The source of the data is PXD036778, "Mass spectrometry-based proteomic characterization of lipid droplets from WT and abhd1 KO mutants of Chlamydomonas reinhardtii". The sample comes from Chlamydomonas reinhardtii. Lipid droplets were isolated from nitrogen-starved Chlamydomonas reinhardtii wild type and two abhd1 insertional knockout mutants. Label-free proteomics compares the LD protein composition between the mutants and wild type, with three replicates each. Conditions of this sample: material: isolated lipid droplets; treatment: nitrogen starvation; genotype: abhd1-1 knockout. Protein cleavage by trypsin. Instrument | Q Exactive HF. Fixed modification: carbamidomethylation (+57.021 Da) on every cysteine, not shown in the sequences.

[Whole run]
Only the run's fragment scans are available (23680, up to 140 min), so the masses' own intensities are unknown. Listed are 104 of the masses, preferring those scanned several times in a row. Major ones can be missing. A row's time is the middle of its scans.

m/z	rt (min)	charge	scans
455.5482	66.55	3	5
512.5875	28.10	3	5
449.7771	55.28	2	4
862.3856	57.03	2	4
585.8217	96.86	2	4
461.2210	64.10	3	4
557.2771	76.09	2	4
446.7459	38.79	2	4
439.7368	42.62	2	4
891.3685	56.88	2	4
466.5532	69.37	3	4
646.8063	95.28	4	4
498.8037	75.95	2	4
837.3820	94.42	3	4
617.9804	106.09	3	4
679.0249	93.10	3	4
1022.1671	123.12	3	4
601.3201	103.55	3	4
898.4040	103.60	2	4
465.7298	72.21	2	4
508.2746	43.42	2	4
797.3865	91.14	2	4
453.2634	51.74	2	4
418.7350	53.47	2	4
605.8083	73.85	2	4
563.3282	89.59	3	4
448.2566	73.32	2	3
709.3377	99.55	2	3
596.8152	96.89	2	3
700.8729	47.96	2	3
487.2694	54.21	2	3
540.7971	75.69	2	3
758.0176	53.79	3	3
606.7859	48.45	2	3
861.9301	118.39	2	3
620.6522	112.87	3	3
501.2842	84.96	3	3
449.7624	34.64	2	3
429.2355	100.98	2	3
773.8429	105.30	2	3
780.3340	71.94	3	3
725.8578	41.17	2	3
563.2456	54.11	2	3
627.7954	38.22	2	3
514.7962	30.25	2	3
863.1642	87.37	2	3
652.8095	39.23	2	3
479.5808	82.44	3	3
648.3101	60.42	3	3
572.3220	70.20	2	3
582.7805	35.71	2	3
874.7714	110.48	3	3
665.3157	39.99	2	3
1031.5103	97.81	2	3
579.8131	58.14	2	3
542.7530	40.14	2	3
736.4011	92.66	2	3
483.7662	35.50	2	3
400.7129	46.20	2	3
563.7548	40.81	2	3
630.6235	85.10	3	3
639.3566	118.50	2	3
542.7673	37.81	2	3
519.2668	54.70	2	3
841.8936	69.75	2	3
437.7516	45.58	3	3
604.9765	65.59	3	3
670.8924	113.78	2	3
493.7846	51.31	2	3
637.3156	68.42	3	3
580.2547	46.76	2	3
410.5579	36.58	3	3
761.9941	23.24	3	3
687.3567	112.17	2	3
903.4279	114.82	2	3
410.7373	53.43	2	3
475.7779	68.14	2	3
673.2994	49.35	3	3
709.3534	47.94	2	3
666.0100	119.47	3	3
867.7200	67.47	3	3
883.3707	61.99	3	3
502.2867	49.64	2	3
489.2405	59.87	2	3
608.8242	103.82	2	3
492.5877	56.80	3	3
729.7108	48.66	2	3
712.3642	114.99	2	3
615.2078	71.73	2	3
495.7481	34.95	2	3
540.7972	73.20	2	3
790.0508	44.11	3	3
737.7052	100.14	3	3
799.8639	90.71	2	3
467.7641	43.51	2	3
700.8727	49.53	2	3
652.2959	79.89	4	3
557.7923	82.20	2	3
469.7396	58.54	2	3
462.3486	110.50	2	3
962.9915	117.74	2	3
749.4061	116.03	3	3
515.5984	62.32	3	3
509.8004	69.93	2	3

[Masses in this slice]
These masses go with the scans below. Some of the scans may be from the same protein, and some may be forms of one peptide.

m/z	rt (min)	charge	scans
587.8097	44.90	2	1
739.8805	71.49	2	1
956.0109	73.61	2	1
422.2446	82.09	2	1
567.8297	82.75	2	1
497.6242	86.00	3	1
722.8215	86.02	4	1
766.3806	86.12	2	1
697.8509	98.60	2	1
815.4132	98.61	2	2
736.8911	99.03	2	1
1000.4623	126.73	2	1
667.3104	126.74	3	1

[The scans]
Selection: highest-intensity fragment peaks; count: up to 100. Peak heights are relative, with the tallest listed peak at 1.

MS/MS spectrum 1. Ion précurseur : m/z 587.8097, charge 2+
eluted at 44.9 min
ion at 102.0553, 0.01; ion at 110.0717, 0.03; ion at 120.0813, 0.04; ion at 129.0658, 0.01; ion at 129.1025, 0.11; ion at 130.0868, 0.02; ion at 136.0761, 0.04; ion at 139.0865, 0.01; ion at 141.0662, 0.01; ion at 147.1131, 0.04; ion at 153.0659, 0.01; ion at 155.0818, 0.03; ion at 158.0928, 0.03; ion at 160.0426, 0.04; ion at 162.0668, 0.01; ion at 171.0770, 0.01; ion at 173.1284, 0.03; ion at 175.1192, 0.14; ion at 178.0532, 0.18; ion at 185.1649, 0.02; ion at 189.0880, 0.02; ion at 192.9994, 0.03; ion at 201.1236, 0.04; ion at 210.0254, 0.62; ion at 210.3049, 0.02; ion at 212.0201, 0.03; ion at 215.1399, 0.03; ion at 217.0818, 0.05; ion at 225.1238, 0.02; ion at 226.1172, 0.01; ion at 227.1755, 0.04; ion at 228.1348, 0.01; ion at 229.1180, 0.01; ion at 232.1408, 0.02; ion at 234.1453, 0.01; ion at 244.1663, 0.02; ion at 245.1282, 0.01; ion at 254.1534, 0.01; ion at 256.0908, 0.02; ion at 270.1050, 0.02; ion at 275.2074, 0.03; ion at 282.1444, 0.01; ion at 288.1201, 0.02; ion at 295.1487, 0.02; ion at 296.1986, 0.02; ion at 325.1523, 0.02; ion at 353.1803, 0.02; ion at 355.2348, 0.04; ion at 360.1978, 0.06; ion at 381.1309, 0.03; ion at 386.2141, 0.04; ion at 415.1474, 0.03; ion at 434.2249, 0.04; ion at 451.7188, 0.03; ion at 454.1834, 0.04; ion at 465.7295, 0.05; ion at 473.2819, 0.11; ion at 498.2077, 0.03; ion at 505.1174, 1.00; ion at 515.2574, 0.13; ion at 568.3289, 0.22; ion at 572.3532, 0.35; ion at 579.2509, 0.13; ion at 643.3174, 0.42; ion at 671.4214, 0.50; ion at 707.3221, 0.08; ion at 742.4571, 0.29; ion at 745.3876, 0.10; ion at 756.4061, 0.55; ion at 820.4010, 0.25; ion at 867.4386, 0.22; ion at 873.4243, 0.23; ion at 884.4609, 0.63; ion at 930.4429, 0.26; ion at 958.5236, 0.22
Peak labels: 158.0928 is y1-NH3, 175.1192 is y1, 189.0880 is a2, 217.0818 is b2, 232.1408 is y2, 288.1201 is DTA internal, 360.1978 is y3, 415.1474 is b4-H2O, 473.2819 is y4, 572.3532 is y5, 671.4214 is y6, 742.4571 is y7, 958.5236 is y9
Hits:
  DTDTAVVLQGR [90%]

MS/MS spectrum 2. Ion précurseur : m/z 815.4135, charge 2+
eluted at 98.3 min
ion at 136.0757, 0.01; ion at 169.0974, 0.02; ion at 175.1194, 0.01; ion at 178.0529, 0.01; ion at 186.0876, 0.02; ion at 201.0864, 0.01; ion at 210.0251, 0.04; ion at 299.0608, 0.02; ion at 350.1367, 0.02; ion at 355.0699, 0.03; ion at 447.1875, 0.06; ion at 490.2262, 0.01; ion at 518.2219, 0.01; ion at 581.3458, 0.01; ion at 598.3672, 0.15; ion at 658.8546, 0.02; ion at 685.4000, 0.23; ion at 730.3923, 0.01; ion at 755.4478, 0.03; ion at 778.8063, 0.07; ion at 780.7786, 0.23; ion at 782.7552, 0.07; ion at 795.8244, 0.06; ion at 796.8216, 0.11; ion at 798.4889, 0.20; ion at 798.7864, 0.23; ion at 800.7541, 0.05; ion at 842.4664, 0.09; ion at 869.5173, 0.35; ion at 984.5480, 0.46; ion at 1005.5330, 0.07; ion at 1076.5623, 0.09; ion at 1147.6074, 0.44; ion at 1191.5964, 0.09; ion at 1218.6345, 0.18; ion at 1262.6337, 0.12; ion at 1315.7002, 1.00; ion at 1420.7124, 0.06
Peak labels: 136.0757 is imm. Y, 169.0974 is PA internal, 175.1194 is y1, 186.0876 is b3, 201.0864 is AE internal, 350.1367 is AYD internal, 447.1875 is PAYD internal, 518.2219 is PAYDA internal, 581.3458 is y6-NH3, 598.3672 is y6, 685.4000 is y7, 798.4889 is y8, 869.5173 is y9, 984.5480 is y10, 1147.6074 is y11, 1315.7002 is y13
Hits:
  GGAEPAYDALSPLAAAR [99%]

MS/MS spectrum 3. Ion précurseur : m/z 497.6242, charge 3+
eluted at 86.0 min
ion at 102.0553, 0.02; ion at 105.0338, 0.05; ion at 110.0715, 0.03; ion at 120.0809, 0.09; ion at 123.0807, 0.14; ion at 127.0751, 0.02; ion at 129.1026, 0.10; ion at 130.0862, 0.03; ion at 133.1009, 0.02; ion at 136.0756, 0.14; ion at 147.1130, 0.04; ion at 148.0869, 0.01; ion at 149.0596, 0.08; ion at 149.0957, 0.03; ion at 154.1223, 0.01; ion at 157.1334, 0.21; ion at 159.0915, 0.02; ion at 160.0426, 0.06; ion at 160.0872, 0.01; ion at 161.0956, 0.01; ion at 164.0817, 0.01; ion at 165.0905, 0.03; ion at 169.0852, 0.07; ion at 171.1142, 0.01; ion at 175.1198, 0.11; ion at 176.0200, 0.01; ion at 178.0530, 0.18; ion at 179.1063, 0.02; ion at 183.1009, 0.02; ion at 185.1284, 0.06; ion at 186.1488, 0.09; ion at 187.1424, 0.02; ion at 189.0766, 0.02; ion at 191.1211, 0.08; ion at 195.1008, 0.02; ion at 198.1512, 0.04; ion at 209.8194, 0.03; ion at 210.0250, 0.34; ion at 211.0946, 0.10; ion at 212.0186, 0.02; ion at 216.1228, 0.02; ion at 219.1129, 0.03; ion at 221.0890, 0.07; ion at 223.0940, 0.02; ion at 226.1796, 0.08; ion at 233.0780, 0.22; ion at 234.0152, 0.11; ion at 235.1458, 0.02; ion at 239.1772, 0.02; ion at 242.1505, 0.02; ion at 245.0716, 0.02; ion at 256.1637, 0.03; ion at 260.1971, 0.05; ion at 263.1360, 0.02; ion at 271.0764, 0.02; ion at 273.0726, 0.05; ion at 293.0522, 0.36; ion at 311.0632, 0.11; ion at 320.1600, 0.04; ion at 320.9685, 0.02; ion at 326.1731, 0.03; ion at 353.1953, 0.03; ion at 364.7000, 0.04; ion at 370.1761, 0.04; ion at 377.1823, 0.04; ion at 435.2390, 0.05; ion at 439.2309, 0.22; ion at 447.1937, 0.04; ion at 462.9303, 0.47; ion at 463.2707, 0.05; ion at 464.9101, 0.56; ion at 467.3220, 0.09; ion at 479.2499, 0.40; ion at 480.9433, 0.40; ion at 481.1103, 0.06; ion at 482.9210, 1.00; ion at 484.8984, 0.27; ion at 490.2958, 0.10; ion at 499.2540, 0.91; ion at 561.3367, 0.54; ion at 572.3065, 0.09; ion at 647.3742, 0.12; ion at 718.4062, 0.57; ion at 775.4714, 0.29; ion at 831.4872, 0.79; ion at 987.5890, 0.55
Peak labels: 129.1026 is y1-H2O, 130.0862 is y1-NH3, 136.0756 is imm. Y, 147.1130 is y1, 157.1334 is a2, 185.1284 is b2, 242.1505 is b3, 256.1637 is VGV internal, 260.1971 is y2, 320.1600 is GYV internal, 377.1823 is GYVG internal, 647.3742 is y6, 718.4062 is y7, 831.4872 is y8, 987.5890 is y10
Hits:
  ALGYVGVLASGKDLK [99%]

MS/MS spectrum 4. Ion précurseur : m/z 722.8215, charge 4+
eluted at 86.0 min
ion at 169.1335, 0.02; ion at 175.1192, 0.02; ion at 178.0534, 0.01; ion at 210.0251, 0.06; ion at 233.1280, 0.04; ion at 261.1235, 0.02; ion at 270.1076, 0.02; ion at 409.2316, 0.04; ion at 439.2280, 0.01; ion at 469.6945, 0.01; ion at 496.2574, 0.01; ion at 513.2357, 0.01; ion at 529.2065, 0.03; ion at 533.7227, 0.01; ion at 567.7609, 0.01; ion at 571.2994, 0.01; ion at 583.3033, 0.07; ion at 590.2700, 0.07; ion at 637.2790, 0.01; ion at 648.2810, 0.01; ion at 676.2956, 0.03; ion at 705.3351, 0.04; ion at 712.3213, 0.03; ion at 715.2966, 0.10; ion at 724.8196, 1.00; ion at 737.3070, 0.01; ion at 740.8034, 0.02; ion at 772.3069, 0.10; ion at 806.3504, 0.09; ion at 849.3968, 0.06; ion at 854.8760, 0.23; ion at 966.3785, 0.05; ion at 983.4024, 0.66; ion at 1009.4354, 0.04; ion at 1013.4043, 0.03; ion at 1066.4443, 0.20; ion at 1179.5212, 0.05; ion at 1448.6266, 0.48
Peak labels: 175.1192 is y1, 533.7227 is b11 2+, 590.2700 is b12 2+, 806.3504 is b15 2+, 854.8760 is y13 2+, 1066.4443 is b11, 1179.5212 is b12
Hits:
  TATPDGHPDSSIWMDELDCKGRENR at M+1 [50%]

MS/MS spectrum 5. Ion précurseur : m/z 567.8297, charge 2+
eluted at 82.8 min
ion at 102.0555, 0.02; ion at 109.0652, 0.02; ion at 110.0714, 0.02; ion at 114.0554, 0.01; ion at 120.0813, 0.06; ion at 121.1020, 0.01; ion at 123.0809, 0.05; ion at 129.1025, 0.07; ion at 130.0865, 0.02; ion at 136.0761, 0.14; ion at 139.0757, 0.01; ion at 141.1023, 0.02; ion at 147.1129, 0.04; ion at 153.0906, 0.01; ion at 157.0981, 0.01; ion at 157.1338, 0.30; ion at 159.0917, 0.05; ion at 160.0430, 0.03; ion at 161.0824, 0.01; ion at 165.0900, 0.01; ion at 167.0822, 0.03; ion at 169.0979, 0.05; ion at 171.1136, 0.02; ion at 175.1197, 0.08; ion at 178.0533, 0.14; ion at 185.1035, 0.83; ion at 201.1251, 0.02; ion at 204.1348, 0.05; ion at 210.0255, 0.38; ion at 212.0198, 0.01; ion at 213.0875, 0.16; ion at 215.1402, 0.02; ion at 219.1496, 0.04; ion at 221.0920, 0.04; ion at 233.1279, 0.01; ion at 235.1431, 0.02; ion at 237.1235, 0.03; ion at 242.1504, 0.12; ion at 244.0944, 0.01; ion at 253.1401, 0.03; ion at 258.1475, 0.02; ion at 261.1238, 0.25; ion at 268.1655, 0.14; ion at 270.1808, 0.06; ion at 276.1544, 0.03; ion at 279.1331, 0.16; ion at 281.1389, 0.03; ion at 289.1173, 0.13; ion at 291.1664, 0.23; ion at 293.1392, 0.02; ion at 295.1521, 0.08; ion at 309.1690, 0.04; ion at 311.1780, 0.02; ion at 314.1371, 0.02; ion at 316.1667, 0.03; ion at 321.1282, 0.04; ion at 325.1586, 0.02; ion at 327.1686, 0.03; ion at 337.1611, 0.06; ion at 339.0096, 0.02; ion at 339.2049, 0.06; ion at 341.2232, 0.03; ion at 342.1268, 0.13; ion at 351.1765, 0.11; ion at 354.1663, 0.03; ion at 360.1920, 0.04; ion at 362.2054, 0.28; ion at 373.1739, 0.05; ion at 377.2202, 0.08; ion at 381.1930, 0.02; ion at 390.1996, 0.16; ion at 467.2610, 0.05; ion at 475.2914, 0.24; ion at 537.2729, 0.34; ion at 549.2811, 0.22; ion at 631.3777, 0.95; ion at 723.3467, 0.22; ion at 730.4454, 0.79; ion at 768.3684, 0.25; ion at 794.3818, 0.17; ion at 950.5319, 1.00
Relative to scan 3, this peptide measures about 356.21 Da lighter. Recurring here: that scan's b3 and y1. Shifted by that mass: that scan's y6 to 291.1664 (y3 here), y7 to 362.2054 (y4 here), y8 to 475.2914 (y5 here), y10 to 631.3777 (y7 here).
Peak labels: 129.1025 is y1-H2O, 130.0865 is y1-NH3, 136.0761 is imm. Y, 147.1129 is y1, 157.0981 is VG internal, 157.1338 is a2, 171.1136 is LG internal, 204.1348 is y2, 221.0920 is GY internal, 242.1504 is b3, 270.1808 is GVL internal, 291.1664 is y3, 362.2054 is y4, 467.2610 is y10-NH3 2+, 475.2914 is y5, 631.3777 is y7, 730.4454 is y8, 950.5319 is y10
Hits:
  ALGYVGVLASGK [99%]

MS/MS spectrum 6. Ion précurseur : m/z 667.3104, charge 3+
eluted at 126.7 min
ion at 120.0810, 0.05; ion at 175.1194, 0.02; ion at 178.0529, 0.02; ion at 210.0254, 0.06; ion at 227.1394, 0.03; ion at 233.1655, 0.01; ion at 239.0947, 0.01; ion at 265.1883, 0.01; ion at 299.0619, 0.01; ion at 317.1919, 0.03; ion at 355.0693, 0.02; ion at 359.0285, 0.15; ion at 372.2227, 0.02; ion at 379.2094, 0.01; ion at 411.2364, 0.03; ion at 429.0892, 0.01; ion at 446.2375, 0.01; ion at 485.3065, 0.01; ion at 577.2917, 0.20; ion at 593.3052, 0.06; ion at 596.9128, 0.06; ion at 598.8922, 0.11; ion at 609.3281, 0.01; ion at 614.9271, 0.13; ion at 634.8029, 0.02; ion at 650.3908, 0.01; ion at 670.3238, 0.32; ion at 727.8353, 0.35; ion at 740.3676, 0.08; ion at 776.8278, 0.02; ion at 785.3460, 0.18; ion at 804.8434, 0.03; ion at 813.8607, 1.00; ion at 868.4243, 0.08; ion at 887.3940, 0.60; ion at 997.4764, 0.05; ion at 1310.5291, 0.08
Peak labels: 120.0810 is imm. F, 175.1194 is y1, 227.1394 is b2, 317.1919 is y3, 446.2375 is y4, 577.2917 is y9 2+, 593.3052 is y5, 634.8029 is y10 2+, 670.3238 is y11 2+, 727.8353 is y12 2+, 740.3676 is y6, 776.8278 is y13-NH3 2+, 785.3460 is y13 2+, 804.8434 is y14-H2O 2+, 813.8607 is y14 2+, 868.4243 is y7, 887.3940 is y15 2+, 997.4764 is y8
Hits:
  [+42.0106]-ALFGDDADREQFFEAAR [99%]

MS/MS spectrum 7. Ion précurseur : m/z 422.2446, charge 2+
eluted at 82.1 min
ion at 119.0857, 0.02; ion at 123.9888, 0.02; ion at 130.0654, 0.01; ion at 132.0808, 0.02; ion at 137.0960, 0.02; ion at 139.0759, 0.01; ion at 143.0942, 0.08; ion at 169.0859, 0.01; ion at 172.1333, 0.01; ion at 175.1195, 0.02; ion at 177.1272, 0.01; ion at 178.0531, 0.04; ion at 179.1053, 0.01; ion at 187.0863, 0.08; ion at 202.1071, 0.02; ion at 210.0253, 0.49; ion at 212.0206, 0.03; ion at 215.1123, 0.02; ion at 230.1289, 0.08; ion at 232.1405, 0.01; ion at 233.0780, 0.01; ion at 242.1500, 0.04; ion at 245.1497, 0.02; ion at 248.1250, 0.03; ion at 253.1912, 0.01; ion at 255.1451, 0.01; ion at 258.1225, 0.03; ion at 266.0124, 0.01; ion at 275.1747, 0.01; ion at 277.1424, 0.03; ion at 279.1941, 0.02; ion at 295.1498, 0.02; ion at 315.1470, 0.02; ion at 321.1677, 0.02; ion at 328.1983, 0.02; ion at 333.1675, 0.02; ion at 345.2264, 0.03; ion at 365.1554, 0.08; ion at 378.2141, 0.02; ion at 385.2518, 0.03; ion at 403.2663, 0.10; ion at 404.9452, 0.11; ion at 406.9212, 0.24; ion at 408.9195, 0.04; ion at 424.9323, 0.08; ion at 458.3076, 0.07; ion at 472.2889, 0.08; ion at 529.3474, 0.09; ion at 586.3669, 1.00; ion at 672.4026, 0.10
Peak labels: 175.1195 is y1, 215.1123 is y2-NH3, 230.1289 is a2, 232.1405 is y2, 242.1500 is GAL internal, 258.1225 is b2, 315.1470 is b3, 328.1983 is y3-NH3, 345.2264 is y3, 378.2141 is y7-NH3 2+, 458.3076 is y4, 529.3474 is y5, 586.3669 is y6
Hits:
  AWGALLGR [99%]

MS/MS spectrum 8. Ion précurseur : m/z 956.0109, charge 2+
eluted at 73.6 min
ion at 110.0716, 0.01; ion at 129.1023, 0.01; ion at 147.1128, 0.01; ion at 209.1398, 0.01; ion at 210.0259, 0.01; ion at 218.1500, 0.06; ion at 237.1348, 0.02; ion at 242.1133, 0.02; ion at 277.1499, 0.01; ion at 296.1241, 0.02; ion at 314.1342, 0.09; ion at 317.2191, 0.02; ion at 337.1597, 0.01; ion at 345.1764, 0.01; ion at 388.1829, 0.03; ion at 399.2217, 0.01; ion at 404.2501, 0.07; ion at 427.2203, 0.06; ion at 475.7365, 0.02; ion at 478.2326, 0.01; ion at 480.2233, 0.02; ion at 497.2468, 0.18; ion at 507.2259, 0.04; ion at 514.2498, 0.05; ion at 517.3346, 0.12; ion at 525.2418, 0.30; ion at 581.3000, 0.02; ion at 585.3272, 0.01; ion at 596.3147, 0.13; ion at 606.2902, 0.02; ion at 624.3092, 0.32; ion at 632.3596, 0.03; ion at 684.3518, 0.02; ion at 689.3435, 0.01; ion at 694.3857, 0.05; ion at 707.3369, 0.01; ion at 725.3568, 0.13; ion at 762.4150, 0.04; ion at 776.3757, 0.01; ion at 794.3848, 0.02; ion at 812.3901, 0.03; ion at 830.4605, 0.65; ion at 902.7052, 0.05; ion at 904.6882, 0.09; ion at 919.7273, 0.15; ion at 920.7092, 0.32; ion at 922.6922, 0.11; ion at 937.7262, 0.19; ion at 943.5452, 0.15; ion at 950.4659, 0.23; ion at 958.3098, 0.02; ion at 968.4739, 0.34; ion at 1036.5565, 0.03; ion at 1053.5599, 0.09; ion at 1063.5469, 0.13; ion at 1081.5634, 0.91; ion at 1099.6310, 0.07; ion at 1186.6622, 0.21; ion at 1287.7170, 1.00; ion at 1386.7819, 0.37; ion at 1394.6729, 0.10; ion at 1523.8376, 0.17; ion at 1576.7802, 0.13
Peak labels: none made
Hits: no reliable match

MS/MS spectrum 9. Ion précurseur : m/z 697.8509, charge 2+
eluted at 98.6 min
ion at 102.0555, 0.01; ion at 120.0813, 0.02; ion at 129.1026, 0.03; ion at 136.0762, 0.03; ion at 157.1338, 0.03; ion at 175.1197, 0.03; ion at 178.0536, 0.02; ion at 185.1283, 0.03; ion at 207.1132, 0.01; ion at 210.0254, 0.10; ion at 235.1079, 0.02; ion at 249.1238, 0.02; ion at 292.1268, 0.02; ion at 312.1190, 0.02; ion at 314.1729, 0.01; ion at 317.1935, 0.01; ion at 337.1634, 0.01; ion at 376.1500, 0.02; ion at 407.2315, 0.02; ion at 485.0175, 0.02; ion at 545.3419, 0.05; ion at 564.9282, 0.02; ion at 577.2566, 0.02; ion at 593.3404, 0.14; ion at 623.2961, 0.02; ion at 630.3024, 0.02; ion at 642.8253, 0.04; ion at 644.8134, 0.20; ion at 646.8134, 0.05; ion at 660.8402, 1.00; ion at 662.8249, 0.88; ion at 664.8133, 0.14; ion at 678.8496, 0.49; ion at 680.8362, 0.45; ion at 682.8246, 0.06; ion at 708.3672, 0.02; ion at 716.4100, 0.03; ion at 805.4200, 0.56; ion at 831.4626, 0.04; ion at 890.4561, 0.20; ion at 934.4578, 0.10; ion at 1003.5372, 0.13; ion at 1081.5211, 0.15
Peak labels: 102.0555 is imm. E, 120.0813 is imm. F, 136.0762 is imm. Y, 157.1338 is a2, 175.1197 is y1, 185.1283 is b2, 314.1729 is b3, 317.1935 is y3, 376.1500 is PDY internal, 593.3404 is y5, 708.3672 is y6, 805.4200 is y7, 934.4578 is y8, 1081.5211 is y9
Hits:
  ALEFEPDYIAAR [99%]
Probable co-eluting peptide: AYGVLTEDGISLR/2 at m/z 697.37, with 235.1079 is b2, 292.1268 is b3, 545.3419 is y5, 890.4561 is y8, 1003.5372 is y9

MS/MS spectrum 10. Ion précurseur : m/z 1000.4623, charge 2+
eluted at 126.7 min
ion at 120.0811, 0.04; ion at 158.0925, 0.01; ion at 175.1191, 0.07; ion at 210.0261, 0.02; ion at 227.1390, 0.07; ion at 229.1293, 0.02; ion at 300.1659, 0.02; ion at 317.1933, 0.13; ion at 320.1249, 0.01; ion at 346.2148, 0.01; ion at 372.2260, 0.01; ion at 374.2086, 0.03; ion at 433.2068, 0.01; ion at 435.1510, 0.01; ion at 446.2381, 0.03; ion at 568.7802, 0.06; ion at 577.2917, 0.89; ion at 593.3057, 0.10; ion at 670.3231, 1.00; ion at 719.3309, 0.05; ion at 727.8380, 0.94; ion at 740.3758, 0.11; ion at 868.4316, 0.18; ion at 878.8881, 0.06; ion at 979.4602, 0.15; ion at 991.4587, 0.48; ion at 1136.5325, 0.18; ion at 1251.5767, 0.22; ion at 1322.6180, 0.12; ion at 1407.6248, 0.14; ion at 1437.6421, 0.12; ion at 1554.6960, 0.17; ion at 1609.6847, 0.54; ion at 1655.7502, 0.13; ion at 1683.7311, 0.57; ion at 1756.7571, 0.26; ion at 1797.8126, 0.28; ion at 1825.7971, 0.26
The same neutral mass as scan 6, at another charge and at about the same time. Shared peaks include that scan's y3, y4, y5, y6, y7, y9 2+, y11 2+ and y12 2+.
Peak labels: 120.0811 is imm. F, 158.0925 is y1-NH3, 175.1191 is y1, 227.1390 is b2, 229.1293 is y2-NH3, 300.1659 is y3-NH3, 317.1933 is y3, 320.1249 is FGD internal, 346.2148 is a3, 374.2086 is b3, 433.2068 is LFGD internal, 435.1510 is FGDD internal, 446.2381 is y4, 568.7802 is y9-NH3 2+, 577.2917 is y9 2+, 593.3057 is y5, 670.3231 is y11 2+, 719.3309 is y12-NH3 2+, 727.8380 is y12 2+, 740.3758 is y6, 868.4316 is y7, 878.8881 is y15-NH3 2+, 979.4602 is y8-H2O, 991.4587 is precursor-H2O 2+, 1251.5767 is y10-NH3, 1322.6180 is y11-NH3, 1407.6248 is b12, 1437.6421 is y12-NH3, 1554.6960 is b13, 1609.6847 is y14-NH3, 1683.7311 is b14, 1756.7571 is y15-NH3, 1797.8126 is a16, 1825.7971 is b16
Hits:
  [+42.0106]-ALFGDDADREQFFEAAR [99%]

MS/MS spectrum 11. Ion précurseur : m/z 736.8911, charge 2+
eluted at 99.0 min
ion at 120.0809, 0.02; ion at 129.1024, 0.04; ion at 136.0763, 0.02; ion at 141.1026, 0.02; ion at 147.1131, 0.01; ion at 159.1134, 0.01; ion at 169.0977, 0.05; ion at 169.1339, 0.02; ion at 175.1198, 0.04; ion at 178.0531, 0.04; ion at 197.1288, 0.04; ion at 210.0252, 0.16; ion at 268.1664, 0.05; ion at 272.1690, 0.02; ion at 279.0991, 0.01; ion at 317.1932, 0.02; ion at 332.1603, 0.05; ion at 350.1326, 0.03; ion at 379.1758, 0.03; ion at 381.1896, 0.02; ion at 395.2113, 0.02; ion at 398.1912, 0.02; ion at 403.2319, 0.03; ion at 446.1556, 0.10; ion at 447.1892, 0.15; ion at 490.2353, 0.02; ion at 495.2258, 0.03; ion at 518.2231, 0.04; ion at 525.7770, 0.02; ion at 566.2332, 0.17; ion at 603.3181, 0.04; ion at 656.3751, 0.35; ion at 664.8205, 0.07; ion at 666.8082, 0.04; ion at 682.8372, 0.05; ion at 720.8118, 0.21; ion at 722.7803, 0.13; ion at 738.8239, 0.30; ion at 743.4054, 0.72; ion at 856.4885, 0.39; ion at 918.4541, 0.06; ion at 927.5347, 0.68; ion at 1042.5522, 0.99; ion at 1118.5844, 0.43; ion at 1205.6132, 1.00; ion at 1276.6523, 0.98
Peak labels: 136.0763 is imm. Y, 141.1026 is PA-CO internal, 169.0977 is PA internal, 169.1339 is a2, 175.1198 is y1, 197.1288 is b2, 268.1664 is b3, 279.0991 is YD internal, 317.1932 is y3, 332.1603 is PAY internal, 350.1326 is AYD internal, 447.1892 is PAYD internal, 518.2231 is PAYDA internal, 603.3181 is y11 2+, 656.3751 is y6, 743.4054 is y7, 856.4885 is y8, 927.5347 is y9, 1042.5522 is y10, 1205.6132 is y11, 1276.6523 is y12
Hits:
  VPAYDALSPLEAAR [99%]

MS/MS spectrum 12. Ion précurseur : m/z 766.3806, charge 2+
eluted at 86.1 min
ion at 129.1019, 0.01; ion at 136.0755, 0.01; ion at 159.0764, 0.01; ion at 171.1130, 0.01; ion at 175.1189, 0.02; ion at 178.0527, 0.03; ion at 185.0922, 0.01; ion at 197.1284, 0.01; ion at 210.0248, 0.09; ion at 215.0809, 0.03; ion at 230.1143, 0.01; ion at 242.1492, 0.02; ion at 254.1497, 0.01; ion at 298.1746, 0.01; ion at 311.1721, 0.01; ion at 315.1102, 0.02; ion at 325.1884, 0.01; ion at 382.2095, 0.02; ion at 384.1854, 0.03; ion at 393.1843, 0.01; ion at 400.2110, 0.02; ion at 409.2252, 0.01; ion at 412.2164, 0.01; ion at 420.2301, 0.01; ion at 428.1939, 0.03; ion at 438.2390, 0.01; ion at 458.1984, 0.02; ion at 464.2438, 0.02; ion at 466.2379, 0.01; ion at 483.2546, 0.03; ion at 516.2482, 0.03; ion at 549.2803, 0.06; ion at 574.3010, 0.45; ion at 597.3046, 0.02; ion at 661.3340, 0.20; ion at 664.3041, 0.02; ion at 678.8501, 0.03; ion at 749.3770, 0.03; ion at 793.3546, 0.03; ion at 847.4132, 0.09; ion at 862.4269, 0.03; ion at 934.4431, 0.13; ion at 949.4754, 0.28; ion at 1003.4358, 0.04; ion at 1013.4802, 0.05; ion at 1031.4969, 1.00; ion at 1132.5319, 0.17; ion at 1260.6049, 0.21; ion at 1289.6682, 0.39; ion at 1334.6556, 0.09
Peak labels: 129.1019 is y1-H2O, 159.0764 is b2, 171.1130 is LG internal, 185.0922 is PS internal, 230.1143 is GAT internal, 242.1492 is ALG internal, 254.1497 is b3-H2O, 311.1721 is b4-H2O, 315.1102 is PGC internal, 382.2095 is b5-H2O, 420.2301 is y3, 428.1939 is WSPG internal, 483.2546 is b6-H2O, 516.2482 is y9 2+, 574.3010 is y5, 661.3340 is y6, 847.4132 is y7, 934.4431 is y8, 1013.4802 is y9-H2O, 1031.4969 is y9, 1260.6049 is y12
Hits:
  SALGATPSWSPGCIK [99%]

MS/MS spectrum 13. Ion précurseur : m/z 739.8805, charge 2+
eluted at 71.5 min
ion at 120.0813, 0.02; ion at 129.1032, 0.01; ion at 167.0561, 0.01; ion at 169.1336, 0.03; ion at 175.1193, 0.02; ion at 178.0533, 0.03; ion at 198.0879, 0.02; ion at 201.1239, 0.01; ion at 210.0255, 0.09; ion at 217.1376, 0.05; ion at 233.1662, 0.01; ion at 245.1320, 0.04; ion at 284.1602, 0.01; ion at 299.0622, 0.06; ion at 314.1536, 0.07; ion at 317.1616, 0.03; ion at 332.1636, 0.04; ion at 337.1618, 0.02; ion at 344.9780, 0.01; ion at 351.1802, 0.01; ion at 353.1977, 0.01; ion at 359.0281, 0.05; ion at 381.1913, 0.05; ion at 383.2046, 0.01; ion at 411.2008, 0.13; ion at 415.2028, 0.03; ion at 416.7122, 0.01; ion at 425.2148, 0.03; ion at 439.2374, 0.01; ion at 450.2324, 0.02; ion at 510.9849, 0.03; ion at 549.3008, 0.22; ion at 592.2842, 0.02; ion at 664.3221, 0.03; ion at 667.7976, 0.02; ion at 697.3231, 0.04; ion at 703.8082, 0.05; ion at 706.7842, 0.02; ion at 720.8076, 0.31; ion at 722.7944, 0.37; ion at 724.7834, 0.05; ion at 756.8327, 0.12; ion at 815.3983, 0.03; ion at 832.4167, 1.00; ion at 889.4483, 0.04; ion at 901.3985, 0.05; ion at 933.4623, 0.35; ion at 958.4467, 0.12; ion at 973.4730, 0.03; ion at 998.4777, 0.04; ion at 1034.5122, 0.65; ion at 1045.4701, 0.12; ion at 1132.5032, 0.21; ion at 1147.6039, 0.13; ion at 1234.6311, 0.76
Peak labels: 175.1193 is y1, 201.1239 is SL internal, 217.1376 is a2, 245.1320 is b2, 314.1536 is b3-H2O, 332.1636 is b3, 416.7122 is y8 2+, 450.2324 is y4, 549.3008 is y5, 664.3221 is y6, 815.3983 is y8-NH3, 832.4167 is y8, 933.4623 is y9, 1034.5122 is y10, 1147.6039 is y11, 1234.6311 is y12
Hits:
  IMSLTTPADVSSTR [99%]

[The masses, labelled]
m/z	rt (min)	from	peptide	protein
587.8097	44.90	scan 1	DTDTAVVLQGR	Uncharacterized protein (A0A2K3DPU1)
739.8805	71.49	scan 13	IMSLTTPADVSSTR	protein-S-isoprenylcysteine alpha-carbonyl methylesterase (A0A2K3E3N0)
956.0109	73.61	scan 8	unknown	-
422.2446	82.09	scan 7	AWGALLGR	protein-S-isoprenylcysteine alpha-carbonyl methylesterase (A0A2K3E3N0)
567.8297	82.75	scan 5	ALGYVGVLASGK	Reticulon-like protein (A0A2K3DRI8)
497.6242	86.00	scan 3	ALGYVGVLASGKDLK	Reticulon-like protein (A0A2K3DRI8)
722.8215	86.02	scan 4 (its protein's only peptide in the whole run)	TATPDGHPDSSIWMDELDCKGRENR at M+1 (only a guess)	Uncharacterized protein (A0A2K3E7P9), if the peptide is right (rests on one peptide)
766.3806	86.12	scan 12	SALGATPSWSPGCIK	protein-S-isoprenylcysteine alpha-carbonyl methylesterase (A0A2K3E3N0)
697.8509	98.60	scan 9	ALEFEPDYIAAR	Uncharacterized protein (A0A2K3DPU1)
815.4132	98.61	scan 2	GGAEPAYDALSPLAAAR	protein-S-isoprenylcysteine alpha-carbonyl methylesterase (A0A2K3E3N0)
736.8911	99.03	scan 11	VPAYDALSPLEAAR	a variant or close relative of protein-S-isoprenylcysteine alpha-carbonyl methylesterase (A0A2K3E3N0)
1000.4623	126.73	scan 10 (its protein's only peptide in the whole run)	[+42.0106]-ALFGDDADREQFFEAAR	Uncharacterized protein (A8IVN6) (rests on one peptide)
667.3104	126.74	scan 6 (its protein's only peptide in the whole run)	[+42.0106]-ALFGDDADREQFFEAAR	Uncharacterized protein (A8IVN6) (rests on one peptide)

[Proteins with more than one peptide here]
- Scans 1 and 9: 2 peptides of Uncharacterized protein (CHLRE_06g283800v5, A0A2K3DPU1). These scans cover residues 744-755 and 887-897 of its 971 residues.
- Scans 2, 7, 11, 12 and 13: 5 peptides of protein-S-isoprenylcysteine alpha-carbonyl methylesterase (CHLRE_02g119050v5, A0A2K3E3N0) or of its close relatives.
- Scans 3 and 5: 2 peptides of Reticulon-like protein (CHLRE_06g308950v5, A0A2K3DRI8). These scans cover residues 111-125 of its 209 residues.